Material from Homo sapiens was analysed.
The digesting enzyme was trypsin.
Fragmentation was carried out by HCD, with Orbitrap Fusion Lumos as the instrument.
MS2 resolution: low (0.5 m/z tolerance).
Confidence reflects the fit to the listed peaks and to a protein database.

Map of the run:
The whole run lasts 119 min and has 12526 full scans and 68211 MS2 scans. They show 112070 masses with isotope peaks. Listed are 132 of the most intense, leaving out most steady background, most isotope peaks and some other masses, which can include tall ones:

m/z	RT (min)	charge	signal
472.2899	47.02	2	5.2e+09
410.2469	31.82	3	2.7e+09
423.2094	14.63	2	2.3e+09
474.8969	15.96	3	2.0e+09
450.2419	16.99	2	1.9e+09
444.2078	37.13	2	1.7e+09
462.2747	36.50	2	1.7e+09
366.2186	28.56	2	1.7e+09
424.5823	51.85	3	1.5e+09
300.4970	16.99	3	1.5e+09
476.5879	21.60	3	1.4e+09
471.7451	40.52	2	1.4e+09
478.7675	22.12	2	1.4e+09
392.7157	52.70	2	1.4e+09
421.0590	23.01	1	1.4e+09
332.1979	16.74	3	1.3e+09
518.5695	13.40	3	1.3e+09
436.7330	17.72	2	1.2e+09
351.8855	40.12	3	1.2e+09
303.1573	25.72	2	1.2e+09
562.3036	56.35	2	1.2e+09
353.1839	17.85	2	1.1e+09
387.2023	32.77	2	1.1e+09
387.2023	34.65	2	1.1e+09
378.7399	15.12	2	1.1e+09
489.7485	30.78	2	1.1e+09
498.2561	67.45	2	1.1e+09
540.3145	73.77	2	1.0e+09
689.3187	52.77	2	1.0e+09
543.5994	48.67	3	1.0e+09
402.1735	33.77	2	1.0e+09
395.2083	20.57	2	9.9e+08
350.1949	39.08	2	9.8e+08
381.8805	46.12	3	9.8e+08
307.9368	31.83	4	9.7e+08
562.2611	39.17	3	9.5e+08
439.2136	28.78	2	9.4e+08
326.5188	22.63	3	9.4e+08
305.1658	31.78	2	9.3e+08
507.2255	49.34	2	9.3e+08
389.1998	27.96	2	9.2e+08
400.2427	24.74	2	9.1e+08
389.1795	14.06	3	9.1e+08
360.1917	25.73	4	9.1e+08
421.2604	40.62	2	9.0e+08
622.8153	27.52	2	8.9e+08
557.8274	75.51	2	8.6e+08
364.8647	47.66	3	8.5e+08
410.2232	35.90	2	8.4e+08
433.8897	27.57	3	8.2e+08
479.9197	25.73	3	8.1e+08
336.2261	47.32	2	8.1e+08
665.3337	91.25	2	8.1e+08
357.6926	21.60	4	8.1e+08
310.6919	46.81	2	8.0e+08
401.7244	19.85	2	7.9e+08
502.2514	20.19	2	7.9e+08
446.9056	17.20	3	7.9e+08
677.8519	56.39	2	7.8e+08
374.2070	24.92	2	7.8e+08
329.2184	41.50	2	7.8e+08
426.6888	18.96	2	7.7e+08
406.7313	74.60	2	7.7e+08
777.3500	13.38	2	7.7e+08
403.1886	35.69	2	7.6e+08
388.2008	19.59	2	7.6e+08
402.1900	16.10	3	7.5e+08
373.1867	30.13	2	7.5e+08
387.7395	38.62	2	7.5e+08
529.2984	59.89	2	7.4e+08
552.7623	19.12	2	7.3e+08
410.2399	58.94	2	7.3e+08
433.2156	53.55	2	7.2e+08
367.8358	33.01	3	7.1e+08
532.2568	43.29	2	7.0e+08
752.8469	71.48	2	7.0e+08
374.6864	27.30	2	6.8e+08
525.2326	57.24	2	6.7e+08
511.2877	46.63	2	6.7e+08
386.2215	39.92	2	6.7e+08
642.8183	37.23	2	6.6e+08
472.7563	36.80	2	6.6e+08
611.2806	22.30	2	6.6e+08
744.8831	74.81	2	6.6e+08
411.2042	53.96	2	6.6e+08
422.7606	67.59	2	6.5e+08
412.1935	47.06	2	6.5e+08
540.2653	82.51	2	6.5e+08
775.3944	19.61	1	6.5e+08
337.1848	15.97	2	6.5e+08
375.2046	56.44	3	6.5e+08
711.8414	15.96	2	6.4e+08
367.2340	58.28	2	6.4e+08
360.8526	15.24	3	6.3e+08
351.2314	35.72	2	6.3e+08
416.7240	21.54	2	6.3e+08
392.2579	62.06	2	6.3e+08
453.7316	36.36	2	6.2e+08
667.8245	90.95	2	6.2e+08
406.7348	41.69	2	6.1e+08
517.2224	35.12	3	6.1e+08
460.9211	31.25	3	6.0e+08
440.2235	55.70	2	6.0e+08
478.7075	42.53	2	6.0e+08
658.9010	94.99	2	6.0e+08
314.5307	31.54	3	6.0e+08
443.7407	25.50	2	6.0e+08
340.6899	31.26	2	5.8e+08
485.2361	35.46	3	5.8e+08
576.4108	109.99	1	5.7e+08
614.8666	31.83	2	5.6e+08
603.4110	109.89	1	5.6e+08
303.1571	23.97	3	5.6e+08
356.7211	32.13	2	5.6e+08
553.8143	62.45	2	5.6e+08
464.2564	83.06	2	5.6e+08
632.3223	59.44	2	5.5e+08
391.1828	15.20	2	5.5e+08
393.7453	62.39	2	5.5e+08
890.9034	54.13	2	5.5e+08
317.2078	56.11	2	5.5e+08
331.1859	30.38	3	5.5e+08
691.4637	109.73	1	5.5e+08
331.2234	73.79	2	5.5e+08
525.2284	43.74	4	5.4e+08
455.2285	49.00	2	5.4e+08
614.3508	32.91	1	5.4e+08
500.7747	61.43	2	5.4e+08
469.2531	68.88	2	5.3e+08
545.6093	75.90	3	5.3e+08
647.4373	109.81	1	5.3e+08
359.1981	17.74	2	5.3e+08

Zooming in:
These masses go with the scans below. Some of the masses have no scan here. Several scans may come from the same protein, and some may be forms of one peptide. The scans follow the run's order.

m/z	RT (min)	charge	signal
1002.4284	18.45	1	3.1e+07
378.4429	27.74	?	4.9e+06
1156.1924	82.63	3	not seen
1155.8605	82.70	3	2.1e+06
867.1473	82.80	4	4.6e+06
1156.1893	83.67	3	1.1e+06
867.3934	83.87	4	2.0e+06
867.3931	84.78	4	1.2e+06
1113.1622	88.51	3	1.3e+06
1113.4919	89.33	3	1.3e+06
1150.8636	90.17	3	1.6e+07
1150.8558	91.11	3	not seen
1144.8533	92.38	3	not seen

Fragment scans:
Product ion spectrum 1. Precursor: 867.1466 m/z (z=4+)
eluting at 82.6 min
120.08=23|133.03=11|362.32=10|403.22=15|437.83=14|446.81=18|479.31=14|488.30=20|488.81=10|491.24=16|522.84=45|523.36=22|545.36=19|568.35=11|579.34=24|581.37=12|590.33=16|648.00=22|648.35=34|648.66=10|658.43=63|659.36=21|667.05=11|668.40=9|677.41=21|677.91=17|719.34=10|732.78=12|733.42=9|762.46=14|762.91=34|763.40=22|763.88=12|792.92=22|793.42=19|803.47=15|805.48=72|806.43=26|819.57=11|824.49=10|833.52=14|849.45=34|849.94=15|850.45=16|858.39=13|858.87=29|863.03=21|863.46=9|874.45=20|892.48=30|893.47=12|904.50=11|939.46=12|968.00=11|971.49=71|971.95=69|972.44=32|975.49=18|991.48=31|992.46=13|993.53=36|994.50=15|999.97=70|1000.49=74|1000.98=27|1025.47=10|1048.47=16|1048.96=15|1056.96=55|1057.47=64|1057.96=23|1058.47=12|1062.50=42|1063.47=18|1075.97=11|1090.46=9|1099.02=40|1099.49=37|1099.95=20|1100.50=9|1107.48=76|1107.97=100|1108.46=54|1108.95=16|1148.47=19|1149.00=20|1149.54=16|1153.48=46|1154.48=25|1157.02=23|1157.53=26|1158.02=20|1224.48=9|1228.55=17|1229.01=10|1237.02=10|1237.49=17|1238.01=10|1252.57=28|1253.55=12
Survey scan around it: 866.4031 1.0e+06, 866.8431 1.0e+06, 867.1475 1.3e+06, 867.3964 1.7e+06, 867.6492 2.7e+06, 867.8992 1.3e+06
Marked peaks: {"y3": 362.32, "y6": 648.35, "y7": 762.46, "y8": 833.52, "y9": 904.50, "y10": 991.48, "y11": 1062.50, "y12": 1149.54, "y15^2": 719.34, "y16^2": 792.92, "y17^2": 849.45, "y19^2": 971.49, "y20^2": 999.97, "y21^2": 1057.47, "y22^2": 1107.97, "y23^2": 1157.53, "y24^2": 1237.02, "b6": 658.43, "b7": 805.48, "b7^2": 403.22, "b8": 892.48, "b8^2": 446.81, "b9": 993.53, "b10": 1153.48, "b11": 1252.57, "b12^2": 677.41, "b14^2": 762.91, "b8-H2O": 874.45, "b9-H2O": 975.49, "F immonium": 120.08, "b6 M+1": 659.36, "b7 M+1": 806.43, "b8 M+1": 893.47, "y10 M+1": 992.46, "b9 M+1": 994.50, "y11 M+1": 1063.47, "b10 M+1": 1154.48, "b11 M+1": 1253.55}
Putative peptide: RGSDELFSTC[Carbamidomethyl]VTNGPFIM[Oxidation]SSNSASAANGNDSKK (confident)

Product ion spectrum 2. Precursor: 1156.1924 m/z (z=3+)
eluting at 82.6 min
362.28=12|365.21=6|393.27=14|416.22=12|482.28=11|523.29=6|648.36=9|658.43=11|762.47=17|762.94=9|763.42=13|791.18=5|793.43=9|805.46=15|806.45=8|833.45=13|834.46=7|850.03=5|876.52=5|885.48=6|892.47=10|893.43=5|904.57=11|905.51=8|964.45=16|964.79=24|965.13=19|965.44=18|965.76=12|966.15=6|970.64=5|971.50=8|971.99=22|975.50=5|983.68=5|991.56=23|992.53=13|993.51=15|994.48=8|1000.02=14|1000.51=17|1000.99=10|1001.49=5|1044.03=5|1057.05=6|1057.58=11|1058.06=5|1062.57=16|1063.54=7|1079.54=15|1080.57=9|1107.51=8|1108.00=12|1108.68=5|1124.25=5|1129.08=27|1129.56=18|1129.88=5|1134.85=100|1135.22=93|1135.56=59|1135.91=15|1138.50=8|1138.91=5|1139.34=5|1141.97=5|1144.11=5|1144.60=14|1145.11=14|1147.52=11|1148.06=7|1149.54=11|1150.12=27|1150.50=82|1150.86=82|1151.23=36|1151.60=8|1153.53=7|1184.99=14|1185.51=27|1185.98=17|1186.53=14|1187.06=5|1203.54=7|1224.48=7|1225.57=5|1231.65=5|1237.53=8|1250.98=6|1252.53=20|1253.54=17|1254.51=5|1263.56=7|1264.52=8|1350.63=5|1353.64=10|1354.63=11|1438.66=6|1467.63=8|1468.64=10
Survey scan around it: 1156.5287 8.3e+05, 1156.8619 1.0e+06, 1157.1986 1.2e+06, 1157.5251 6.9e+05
Marked peaks: {"y3": 362.28, "y6": 648.36, "y12": 1150.50, "y13": 1264.52, "y16^2": 793.43, "y17^2": 850.03, "y19^2": 971.99, "y20^2": 1000.51, "y21^2": 1057.58, "y22^2": 1108.00, "y24^2": 1237.53, "b4": 416.22, "b6": 658.43, "b7": 805.46, "b8": 892.47, "b9": 993.51, "b10": 1153.53, "b11": 1252.53, "b12": 1353.64, "b13": 1467.63, "b14^2": 762.94, "b10-H2O": 1135.56, "a9": 965.44, "b7 M+1": 806.45, "b8 M+1": 893.43, "b9 M+1": 994.48, "b11 M+1": 1253.54}
Putative peptide: RGSDELFSTC[Carbamidomethyl]VTNGPFIM[Oxidation]SSNSASAAN[Deamidated]GNDSKK (tentative) / RGSDELFSTC[Carbamidomethyl]VTN[Deamidated]GPFIM[Oxidation]SSNSASAANGNDSKK (doubtful) / RGSDELFSTC[Carbamidomethyl]VTNGPFIM[Oxidation]SSN[Deamidated]SASAANGNDSKK (doubtful) / RGSDELFSTC[Carbamidomethyl]VTNGPFIM[Oxidation]SSNSASAANGNDSKK selected as M+1 (doubtful)

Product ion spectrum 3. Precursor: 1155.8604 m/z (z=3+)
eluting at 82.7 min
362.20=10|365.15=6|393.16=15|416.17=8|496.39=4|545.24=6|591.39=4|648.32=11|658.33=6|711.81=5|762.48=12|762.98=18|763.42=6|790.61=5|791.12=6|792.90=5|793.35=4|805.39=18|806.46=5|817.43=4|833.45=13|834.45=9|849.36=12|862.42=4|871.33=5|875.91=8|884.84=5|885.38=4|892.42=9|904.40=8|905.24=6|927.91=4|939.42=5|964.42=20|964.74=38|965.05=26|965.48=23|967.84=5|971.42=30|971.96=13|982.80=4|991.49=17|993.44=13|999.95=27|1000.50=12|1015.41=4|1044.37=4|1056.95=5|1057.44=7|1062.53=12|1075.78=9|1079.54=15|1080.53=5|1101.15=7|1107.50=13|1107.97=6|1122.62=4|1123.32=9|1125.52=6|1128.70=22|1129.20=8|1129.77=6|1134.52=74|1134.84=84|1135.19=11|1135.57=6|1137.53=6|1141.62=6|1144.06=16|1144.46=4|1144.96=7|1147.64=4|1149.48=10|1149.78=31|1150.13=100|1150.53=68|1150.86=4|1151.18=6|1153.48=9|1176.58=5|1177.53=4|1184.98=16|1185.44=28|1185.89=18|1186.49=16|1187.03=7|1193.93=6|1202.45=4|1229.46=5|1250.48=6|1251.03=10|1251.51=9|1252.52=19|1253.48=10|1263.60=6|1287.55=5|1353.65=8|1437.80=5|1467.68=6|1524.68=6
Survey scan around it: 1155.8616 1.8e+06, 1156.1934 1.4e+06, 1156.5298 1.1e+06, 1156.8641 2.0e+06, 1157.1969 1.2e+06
Same neutral mass as scan 1, at another charge and at about the same time. Recurring here: scan 1's y9, y10, y11, y12, y16^2, y17^2, y19^2 and y20^2.
Marked peaks: {"y3": 362.20, "y5": 591.39, "y6": 648.32, "y7": 762.48, "y8": 833.45, "y9": 904.40, "y10": 991.49, "y11": 1062.53, "y12": 1149.48, "y13": 1263.60, "y15": 1437.80, "y16^2": 792.90, "y17^2": 849.36, "y19^2": 971.42, "y20^2": 999.95, "y21^2": 1056.95, "y25^2": 1287.55, "b4": 416.17, "b5": 545.24, "b6": 658.33, "b7": 805.39, "b8": 892.42, "b9": 993.44, "b10": 1153.48, "b11": 1252.52, "b12": 1353.65, "b13": 1467.68, "b14": 1524.68, "b14^2": 762.98, "b16^2": 884.84, "b22^2": 1202.45, "a9": 965.48, "a10": 1125.52, "y22^2 or b32^3": 1107.50, "b7 M+1": 806.46, "y9 M+1": 905.24, "b11 M+1": 1253.48}
Putative peptide: RGSDELFSTC[Carbamidomethyl]VTNGPFIM[Oxidation]SSNSASAANGNDSKK (confident)

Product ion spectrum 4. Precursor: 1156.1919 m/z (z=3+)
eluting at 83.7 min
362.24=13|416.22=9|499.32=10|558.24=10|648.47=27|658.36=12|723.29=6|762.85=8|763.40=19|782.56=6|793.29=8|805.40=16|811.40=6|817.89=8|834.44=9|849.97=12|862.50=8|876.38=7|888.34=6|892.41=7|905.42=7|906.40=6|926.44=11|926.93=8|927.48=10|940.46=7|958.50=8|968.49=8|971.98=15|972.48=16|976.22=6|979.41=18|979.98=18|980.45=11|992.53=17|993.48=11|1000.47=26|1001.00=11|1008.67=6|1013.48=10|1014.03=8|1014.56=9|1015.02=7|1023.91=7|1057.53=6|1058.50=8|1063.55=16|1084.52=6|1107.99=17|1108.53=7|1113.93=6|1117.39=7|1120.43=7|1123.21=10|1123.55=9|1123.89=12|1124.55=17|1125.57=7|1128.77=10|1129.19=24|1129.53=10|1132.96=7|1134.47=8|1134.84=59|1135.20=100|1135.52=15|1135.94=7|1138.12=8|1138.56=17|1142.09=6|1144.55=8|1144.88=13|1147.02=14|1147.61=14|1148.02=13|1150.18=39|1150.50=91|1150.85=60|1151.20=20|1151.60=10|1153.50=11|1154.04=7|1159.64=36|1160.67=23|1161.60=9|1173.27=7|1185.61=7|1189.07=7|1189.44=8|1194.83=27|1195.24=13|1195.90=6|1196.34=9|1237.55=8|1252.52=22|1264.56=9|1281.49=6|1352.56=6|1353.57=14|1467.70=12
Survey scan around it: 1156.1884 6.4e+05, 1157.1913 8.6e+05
Relative to scan 3, the neutral mass is about 0.99 Da heavier. The peaks in common include that scan's b8, b10, b11, b12, b13, b14^2, y3 and y16^2.
Marked peaks: {"y3": 362.24, "y7": 763.40, "y8": 834.44, "y9": 905.42, "y10": 992.53, "y11": 1063.55, "y13": 1264.56, "y16^2": 793.29, "y17^2": 849.97, "y19^2": 971.98, "y20^2": 1000.47, "y21^2": 1057.53, "y22^2": 1107.99, "y24^2": 1237.55, "b4": 416.22, "b6": 658.36, "b7": 805.40, "b8": 892.41, "b10": 1153.50, "b11": 1252.52, "b12": 1353.57, "b13": 1467.70, "b14^2": 762.85, "b15^2": 811.40, "b19^2": 1058.50, "b26^2": 1352.56, "b10-H2O": 1135.52, "y6 or y19^3": 648.47}
Putative peptide: RGSDELFSTC[Carbamidomethyl]VTNGPFIM[Oxidation]SSNSASAAN[Deamidated]GNDSKK (fairly confident) / RGSDELFSTC[Carbamidomethyl]VTNGPFIM[Oxidation]SSNSASAANGN[Deamidated]DSKK (doubtful)
Localization is not certain.

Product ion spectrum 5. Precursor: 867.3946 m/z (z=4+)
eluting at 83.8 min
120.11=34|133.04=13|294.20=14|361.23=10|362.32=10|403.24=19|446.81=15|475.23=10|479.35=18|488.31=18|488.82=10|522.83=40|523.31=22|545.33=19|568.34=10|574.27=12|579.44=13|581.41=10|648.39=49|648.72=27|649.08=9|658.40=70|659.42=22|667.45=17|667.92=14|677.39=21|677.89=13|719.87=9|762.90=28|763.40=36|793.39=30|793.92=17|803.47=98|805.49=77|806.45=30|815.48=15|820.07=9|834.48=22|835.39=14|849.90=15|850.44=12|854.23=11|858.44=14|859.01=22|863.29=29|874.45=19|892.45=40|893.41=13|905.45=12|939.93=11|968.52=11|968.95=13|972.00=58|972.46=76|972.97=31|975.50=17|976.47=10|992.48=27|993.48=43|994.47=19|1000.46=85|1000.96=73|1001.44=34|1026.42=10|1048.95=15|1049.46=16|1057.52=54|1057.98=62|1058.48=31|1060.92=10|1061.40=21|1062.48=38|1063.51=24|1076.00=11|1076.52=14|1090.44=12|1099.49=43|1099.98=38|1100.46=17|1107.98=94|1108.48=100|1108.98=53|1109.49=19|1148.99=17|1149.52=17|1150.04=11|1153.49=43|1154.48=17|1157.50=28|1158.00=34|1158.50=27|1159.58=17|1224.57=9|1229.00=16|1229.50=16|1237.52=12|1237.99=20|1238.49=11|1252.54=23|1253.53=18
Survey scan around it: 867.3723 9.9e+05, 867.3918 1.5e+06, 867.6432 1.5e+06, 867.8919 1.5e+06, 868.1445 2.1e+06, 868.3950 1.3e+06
Same neutral mass as scan 4, at another charge and at about the same time. Shared peaks include scan 4's y11, y16^2, y17^2, y19^2, y20^2, y21^2, y22^2 and y24^2.
Marked peaks: {"y3": 362.32, "y6": 648.39, "y7": 763.40, "y8": 834.48, "y9": 905.45, "y10": 992.48, "y11": 1063.51, "y15^2": 719.87, "y16^2": 793.39, "y17^2": 849.90, "y19^2": 972.00, "y20^2": 1000.46, "y21^2": 1057.52, "y22^2": 1108.48, "y23^2": 1158.00, "y24^2": 1237.52, "b5": 545.33, "b6": 658.40, "b7": 805.49, "b7^2": 403.24, "b8": 892.45, "b8^2": 446.81, "b9": 993.48, "b10": 1153.49, "b11": 1252.54, "b12^2": 677.39, "b14^2": 762.90, "y5-NH3": 574.27, "b8-H2O": 874.45, "a11": 1224.57, "b9-H2O or y10-NH3": 975.50, "F immonium": 120.11, "b6 M+1": 659.42, "b7 M+1": 806.45, "y8 M+1": 835.39, "b8 M+1": 893.41, "b9 M+1": 994.47, "b10 M+1": 1154.48, "b11 M+1": 1253.53}
Putative peptide: RGSDELFSTC[Carbamidomethyl]VTNGPFIM[Oxidation]SSNSASAAN[Deamidated]GNDSKK (fairly confident)

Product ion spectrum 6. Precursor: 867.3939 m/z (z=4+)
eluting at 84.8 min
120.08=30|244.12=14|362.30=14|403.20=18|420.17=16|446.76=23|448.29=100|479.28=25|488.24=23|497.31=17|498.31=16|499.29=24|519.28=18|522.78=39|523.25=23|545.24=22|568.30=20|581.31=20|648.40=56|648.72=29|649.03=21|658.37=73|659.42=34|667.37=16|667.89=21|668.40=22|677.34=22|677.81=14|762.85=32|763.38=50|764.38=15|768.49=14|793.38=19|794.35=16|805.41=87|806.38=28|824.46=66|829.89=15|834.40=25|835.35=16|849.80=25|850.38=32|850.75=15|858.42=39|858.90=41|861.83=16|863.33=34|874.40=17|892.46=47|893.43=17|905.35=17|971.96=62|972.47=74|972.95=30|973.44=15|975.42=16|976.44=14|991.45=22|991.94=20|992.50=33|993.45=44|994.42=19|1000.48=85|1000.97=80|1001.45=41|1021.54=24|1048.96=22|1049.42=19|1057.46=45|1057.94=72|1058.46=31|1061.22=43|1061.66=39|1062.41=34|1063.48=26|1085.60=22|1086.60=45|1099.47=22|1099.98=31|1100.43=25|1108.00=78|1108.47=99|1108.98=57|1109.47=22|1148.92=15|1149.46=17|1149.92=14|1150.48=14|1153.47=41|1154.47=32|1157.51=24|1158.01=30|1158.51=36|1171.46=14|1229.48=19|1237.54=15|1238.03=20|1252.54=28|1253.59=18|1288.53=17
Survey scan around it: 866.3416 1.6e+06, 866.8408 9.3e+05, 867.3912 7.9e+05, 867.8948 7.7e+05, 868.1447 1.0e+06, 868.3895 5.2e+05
Same precursor as scan 5. Recurring here: scan 5's y16^2, y17^2, y19^2, y20^2, y21^2, y22^2, y23^2 and y24^2.
Marked peaks: {"y3": 362.30, "y6": 648.40, "y7": 763.38, "y8": 834.40, "y9": 905.35, "y10": 992.50, "y11": 1063.48, "y16^2": 793.38, "y17^2": 850.38, "y19^2": 971.96, "y20^2": 1000.48, "y21^2": 1057.94, "y22^2": 1108.47, "y23^2": 1158.01, "y24^2": 1237.54, "b5": 545.24, "b6": 658.37, "b7": 805.41, "b7^2": 403.20, "b8": 892.46, "b8^2": 446.76, "b9": 993.45, "b10": 1153.47, "b11": 1252.54, "b12^2": 677.34, "b14^2": 762.85, "b8-H2O": 874.40, "y10-NH3 or b9-H2O": 975.42, "F immonium": 120.08, "b6 M+1": 659.42, "y7 M+1": 764.38, "b7 M+1": 806.38, "y8 M+1": 835.35, "b8 M+1": 893.43, "b9 M+1": 994.42, "b10 M+1": 1154.47, "b11 M+1": 1253.59}
Putative peptide: RGSDELFSTC[Carbamidomethyl]VTNGPFIM[Oxidation]SSNSASAAN[Deamidated]GNDSKK (fairly confident)

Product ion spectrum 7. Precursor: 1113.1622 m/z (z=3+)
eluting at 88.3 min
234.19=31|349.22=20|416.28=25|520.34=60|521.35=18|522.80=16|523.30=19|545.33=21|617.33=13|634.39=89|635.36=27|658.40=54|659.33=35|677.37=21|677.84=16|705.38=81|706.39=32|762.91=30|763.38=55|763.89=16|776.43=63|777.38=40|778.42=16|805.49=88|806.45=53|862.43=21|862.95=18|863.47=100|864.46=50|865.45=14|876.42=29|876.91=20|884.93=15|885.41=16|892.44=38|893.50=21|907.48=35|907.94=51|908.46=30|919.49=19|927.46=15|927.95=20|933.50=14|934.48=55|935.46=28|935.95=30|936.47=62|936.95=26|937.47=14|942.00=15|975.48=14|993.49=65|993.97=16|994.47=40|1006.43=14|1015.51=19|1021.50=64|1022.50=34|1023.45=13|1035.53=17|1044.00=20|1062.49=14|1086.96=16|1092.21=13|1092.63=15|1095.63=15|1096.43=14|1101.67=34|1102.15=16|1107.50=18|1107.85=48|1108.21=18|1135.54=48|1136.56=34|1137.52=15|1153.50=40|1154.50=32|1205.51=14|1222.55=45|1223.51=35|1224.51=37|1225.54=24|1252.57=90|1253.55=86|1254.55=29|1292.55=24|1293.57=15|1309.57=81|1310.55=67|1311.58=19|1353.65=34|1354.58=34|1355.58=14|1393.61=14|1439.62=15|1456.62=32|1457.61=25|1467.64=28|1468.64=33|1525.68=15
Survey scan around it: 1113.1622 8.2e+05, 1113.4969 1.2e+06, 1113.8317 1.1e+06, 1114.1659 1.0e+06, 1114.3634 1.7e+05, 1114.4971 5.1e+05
Against scan 1, this peptide measures about 128.09 Da lighter. Shared peaks include scan 1's b6, b7, b8, b9, b10, b11, b12^2 and b14^2. Moved by the same mass: scan 1's y3 to 234.19 (y2 here), y6 to 520.34 (y5 here), y7 to 634.39 (y6 here), y8 to 705.38 (y7 here), y9 to 776.43 (y8 here).
Marked peaks: {"y2": 234.19, "y3": 349.22, "y5": 520.34, "y6": 634.39, "y7": 705.38, "y8": 776.43, "y9": 863.47, "y10": 934.48, "y11": 1021.50, "y12": 1135.54, "y13": 1222.55, "y14": 1309.57, "y15": 1456.62, "y18^2": 907.48, "y19^2": 935.95, "b4": 416.28, "b5": 545.33, "b6": 658.40, "b7": 805.49, "b8": 892.44, "b9": 993.49, "b10": 1153.50, "b11": 1252.57, "b12": 1353.65, "b12^2": 677.37, "b13": 1467.64, "b14^2": 762.91, "b16^2": 884.93, "b20^2": 1102.15, "y6-NH3": 617.33, "y13-NH3": 1205.51, "y14-NH3": 1292.55, "b9-H2O": 975.48, "prec-H2O^3": 1107.50, "y5 M+1": 521.35, "y6 M+1": 635.36, "y7 M+1": 706.39, "y8 M+1": 777.38, "b7 M+1": 806.45, "y9 M+1": 864.46, "b8 M+1": 893.50, "y10 M+1": 935.46, "y11 M+1": 1022.50, "y12 M+1": 1136.56, "b10 M+1": 1154.50, "y13 M+1": 1223.51, "b11 M+1": 1253.55, "y14-NH3 M+1": 1293.57, "y14 M+1": 1310.55, "b12 M+1": 1354.58, "y15 M+1": 1457.61}
Putative peptide: RGSDELFSTC[Carbamidomethyl]VTNGPFIM[Oxidation]SSNSASAANGNDSK (confident)

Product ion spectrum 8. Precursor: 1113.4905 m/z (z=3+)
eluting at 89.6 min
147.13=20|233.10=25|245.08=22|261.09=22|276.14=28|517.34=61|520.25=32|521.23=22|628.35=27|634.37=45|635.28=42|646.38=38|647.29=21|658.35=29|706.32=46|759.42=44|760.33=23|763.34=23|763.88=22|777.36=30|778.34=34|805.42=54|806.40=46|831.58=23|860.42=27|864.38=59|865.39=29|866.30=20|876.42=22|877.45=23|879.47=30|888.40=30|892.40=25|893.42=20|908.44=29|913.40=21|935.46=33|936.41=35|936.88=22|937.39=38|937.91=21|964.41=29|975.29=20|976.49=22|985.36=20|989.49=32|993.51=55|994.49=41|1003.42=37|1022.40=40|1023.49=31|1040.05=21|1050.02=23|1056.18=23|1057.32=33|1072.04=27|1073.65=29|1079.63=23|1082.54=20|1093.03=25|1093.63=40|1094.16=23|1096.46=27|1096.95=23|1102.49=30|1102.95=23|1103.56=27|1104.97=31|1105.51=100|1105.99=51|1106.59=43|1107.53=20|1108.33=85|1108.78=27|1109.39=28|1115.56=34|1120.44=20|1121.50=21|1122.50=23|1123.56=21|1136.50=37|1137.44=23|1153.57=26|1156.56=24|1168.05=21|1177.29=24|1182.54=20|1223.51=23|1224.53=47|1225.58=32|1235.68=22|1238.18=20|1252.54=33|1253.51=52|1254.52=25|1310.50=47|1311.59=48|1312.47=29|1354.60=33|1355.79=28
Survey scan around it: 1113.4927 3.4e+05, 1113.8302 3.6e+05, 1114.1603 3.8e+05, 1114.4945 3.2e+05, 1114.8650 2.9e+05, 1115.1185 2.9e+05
Relative to scan 7, the neutral mass is about 0.98 Da heavier. Shared peaks include scan 7's b6, b7, b8, b10, b11, b20^2, y5 and y19^2.
Marked peaks: {"y1": 147.13, "y5": 520.25, "y6": 635.28, "y7": 706.32, "y8": 777.36, "y9": 864.38, "y10": 935.46, "y11": 1022.40, "y12": 1136.50, "y13": 1223.51, "y14": 1310.50, "y19^2": 936.41, "y22^2": 1093.63, "b6": 658.35, "b7": 805.42, "b8": 892.40, "b10": 1153.57, "b11": 1252.54, "b20^2": 1102.49, "b23^2": 1238.18, "b9-NH3": 976.49, "b9 or y20^2": 993.51, "y9 M+1": 865.39, "y11 M+1": 1023.49, "y12 M+1": 1137.44, "y14 M+1": 1311.59}
Putative peptide: RGSDELFSTC[Carbamidomethyl]VTNGPFIM[Oxidation]SSNSASAAN[Deamidated]GNDSK (fairly confident) / RGSDELFSTC[Carbamidomethyl]VTNGPFIM[Oxidation]SSNSASAANGN[Deamidated]DSK (doubtful)
Localization is not certain.

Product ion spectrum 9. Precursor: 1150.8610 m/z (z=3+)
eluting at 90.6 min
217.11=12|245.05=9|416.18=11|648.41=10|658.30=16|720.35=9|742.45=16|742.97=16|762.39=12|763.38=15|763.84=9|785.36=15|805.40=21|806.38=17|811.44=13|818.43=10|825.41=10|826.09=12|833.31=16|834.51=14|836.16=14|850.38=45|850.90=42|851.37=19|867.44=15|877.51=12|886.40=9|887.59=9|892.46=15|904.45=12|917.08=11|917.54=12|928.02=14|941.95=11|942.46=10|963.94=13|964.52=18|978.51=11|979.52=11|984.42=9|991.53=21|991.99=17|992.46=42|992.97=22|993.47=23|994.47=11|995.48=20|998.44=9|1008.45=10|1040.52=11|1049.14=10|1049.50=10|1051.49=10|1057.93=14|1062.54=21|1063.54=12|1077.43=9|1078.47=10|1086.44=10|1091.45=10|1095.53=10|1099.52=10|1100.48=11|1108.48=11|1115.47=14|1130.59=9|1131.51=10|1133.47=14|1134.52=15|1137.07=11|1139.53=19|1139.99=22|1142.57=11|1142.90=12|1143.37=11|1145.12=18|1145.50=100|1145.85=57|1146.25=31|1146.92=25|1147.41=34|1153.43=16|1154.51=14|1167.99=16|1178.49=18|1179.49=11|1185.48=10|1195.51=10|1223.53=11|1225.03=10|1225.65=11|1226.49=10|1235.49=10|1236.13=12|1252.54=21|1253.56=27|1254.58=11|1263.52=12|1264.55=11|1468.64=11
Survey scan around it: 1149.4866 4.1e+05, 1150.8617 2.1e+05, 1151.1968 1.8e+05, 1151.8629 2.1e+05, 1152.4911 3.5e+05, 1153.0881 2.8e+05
Compared with scan 6, the neutral mass is about 15.99 Da lighter. The peaks in common include that scan's b6, b7, b8, b10, b11 and y6. Moved by the same mass, divided by the ion's charge: that scan's y20^2 to 992.46, y21^2 to 1049.50, y22^2 to 1100.48.
Marked peaks: {"y6": 648.41, "y7": 762.39, "y9": 904.45, "y10": 991.53, "y11": 1062.54, "y13": 1263.52, "y20^2": 992.46, "y21^2": 1049.50, "y22^2": 1100.48, "b4": 416.18, "b6": 658.30, "b7": 805.40, "b8": 892.46, "b10": 1153.43, "b11": 1252.54, "b13": 1468.64, "b14^2": 763.38, "b17^2": 941.95, "b22^2": 1195.51, "y9-H2O": 886.40, "y12-H2O": 1131.51, "prec-H2O^3": 1145.12, "y11 M+1": 1063.54, "b10 M+1": 1154.51, "y13 M+1": 1264.55}
Putative peptide: RGSDELFSTC[Carbamidomethyl]VTN[Deamidated]GPFIMSSNSASAANGNDSKK (fairly confident)

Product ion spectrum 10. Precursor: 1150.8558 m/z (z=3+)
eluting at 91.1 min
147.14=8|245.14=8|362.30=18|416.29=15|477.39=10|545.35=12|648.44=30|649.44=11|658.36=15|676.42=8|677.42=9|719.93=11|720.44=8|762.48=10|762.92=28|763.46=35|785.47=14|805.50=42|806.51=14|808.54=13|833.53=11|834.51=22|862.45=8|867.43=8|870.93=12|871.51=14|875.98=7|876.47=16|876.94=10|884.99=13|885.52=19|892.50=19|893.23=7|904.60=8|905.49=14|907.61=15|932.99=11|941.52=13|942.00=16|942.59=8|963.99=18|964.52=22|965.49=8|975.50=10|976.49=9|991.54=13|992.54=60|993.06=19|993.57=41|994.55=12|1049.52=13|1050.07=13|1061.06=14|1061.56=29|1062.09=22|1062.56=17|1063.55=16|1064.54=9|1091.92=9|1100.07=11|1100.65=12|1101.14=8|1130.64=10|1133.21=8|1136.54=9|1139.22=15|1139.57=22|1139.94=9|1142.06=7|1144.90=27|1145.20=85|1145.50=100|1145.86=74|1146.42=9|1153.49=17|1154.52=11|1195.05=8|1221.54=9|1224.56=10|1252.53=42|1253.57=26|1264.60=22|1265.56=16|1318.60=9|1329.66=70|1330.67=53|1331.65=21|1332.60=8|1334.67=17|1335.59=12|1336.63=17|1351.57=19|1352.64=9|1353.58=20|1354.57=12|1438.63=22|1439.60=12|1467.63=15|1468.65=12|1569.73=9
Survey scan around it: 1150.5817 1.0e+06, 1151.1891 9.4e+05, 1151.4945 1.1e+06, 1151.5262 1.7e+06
The same precursor as scan 9. A modification may sit on another residue here, which would move the fragments between the two sites. Shared peaks include scan 9's b8, b10, b11, b14^2, b17^2, y6, y21^2 and y22^2.
Marked peaks: {"y1": 147.14, "y3": 362.30, "y4": 477.39, "y6": 648.44, "y7": 763.46, "y8": 834.51, "y9": 905.49, "y10": 992.54, "y13": 1264.60, "y14": 1351.57, "y14^2": 676.42, "y15": 1438.63, "y15^2": 719.93, "y16": 1569.73, "y16^2": 785.47, "y19^2": 963.99, "y21^2": 1049.52, "y22^2": 1100.07, "b4": 416.29, "b5": 545.35, "b6": 658.36, "b7": 805.50, "b8": 892.50, "b10": 1153.49, "b11": 1252.53, "b12": 1353.58, "b12^2": 677.42, "b13": 1467.63, "b14^2": 762.92, "b16^2": 884.99, "b17^2": 941.52, "y14-NH3": 1334.67, "b10-NH3": 1136.54, "b16-H2O^2": 875.98, "b21-H2O^2": 1142.06, "b9-H2O or y10-NH3": 975.50, "prec-H2O^3": 1145.20, "y6 M+1": 649.44, "b7 M+1": 806.51, "b10 M+1": 1154.52, "b11 M+1": 1253.57, "y13 M+1": 1265.56, "y14-NH3 M+1": 1335.59, "y14 M+1": 1352.64, "b12 M+1": 1354.57, "y15 M+1": 1439.60, "b13 M+1": 1468.65}
Putative peptide: RGSDELFSTC[Carbamidomethyl]VTNGPFIMSSNSASAAN[Deamidated]GNDSKK (leaning) / RGSDELFSTC[Carbamidomethyl]VTNGPFIMSSNSASAANGN[Deamidated]DSKK (doubtful) / RGSDELFSTC[Carbamidomethyl]VTNGPFIMSSN[Deamidated]SASAANGNDSKK (doubtful)
Localization is not certain.

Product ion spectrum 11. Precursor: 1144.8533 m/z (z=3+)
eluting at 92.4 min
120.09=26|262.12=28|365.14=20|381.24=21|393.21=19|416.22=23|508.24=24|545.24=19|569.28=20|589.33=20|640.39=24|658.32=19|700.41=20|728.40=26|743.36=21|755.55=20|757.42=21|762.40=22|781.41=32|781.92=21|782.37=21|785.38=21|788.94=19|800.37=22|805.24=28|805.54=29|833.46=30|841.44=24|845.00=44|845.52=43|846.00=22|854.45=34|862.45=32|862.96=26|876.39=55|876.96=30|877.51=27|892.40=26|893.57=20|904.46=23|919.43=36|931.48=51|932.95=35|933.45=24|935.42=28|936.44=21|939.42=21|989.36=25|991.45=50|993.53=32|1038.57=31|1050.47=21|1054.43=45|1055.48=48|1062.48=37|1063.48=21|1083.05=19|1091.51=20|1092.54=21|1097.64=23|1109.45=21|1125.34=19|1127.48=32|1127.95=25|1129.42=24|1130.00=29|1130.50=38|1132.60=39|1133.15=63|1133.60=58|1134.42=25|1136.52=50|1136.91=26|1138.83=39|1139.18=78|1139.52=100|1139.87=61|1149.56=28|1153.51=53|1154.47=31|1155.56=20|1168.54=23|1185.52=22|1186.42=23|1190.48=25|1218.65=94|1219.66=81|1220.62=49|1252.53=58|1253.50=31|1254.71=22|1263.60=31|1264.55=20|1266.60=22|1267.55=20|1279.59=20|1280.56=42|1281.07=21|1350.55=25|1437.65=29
Relative to scan 9, the neutral mass is about 18.02 Da lighter. Shared peaks include that scan's b8, b10, b11, y7, y9, y10, y11 and y13. Shifted by that mass, divided by the ion's charge: that scan's b17^2 to 932.95, b22^2 to 1186.42.
Marked peaks: {"y7": 762.40, "y8": 833.46, "y9": 904.46, "y10": 991.45, "y11": 1062.48, "y12": 1149.56, "y13": 1263.60, "y14": 1350.55, "y15": 1437.65, "y17^2": 841.44, "b4": 416.22, "b5": 545.24, "b6": 658.32, "b7": 805.54, "b8": 892.40, "b9": 993.53, "b10": 1153.51, "b11": 1252.53, "b16^2": 876.39, "b17^2": 932.95, "b22^2": 1186.42, "prec-H2O^3": 1139.18, "F immonium": 120.09, "y11 M+1": 1063.48, "b10 M+1": 1154.47, "b11 M+1": 1253.50, "y13 M+1": 1264.55}
Putative peptide: RGSDELFSTC[Carbamidomethyl]VTN[Ammonia-loss]GPFIMSSNSASAANGNDSKK (leaning)

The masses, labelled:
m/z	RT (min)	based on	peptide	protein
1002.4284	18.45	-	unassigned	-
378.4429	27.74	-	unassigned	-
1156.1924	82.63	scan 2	RGSDELFSTC[Carbamidomethyl]VTNGPFIM[Oxidation]SSNSASAAN[Deamidated]GNDSKK (modification uncertain)	PTBP1
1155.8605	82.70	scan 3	RGSDELFSTC[Carbamidomethyl]VTNGPFIM[Oxidation]SSNSASAANGNDSKK	PTBP1
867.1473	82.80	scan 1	RGSDELFSTC[Carbamidomethyl]VTNGPFIM[Oxidation]SSNSASAANGNDSKK	PTBP1
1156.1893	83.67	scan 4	RGSDELFSTC[Carbamidomethyl]VTNGPFIM[Oxidation]SSNSASAAN[Deamidated]GNDSKK (site uncertain)	PTBP1
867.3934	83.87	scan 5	RGSDELFSTC[Carbamidomethyl]VTNGPFIM[Oxidation]SSNSASAAN[Deamidated]GNDSKK	PTBP1
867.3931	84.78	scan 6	RGSDELFSTC[Carbamidomethyl]VTNGPFIM[Oxidation]SSNSASAAN[Deamidated]GNDSKK	PTBP1
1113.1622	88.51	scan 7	RGSDELFSTC[Carbamidomethyl]VTNGPFIM[Oxidation]SSNSASAANGNDSK	PTBP1
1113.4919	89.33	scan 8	RGSDELFSTC[Carbamidomethyl]VTNGPFIM[Oxidation]SSNSASAAN[Deamidated]GNDSK (site uncertain)	PTBP1
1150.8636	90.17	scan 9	RGSDELFSTC[Carbamidomethyl]VTN[Deamidated]GPFIMSSNSASAANGNDSKK	PTBP1
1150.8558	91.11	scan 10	RGSDELFSTC[Carbamidomethyl]VTNGPFIMSSNSASAAN[Deamidated]GNDSKK (site uncertain)	PTBP1
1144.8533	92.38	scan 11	RGSDELFSTC[Carbamidomethyl]VTN[Ammonia-loss]GPFIMSSNSASAANGNDSKK (uncertain)	PTBP1, if the peptide is right

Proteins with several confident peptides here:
- Scans 1, 2, 3, 4, 5, 6, 7, 8, 9 and 10: 2 peptides of Polypyrimidine tract-binding protein 1 (PTBP1, P26599). These scans cover residues 14-46 of its 557 residues. Scan 11 may belong here too.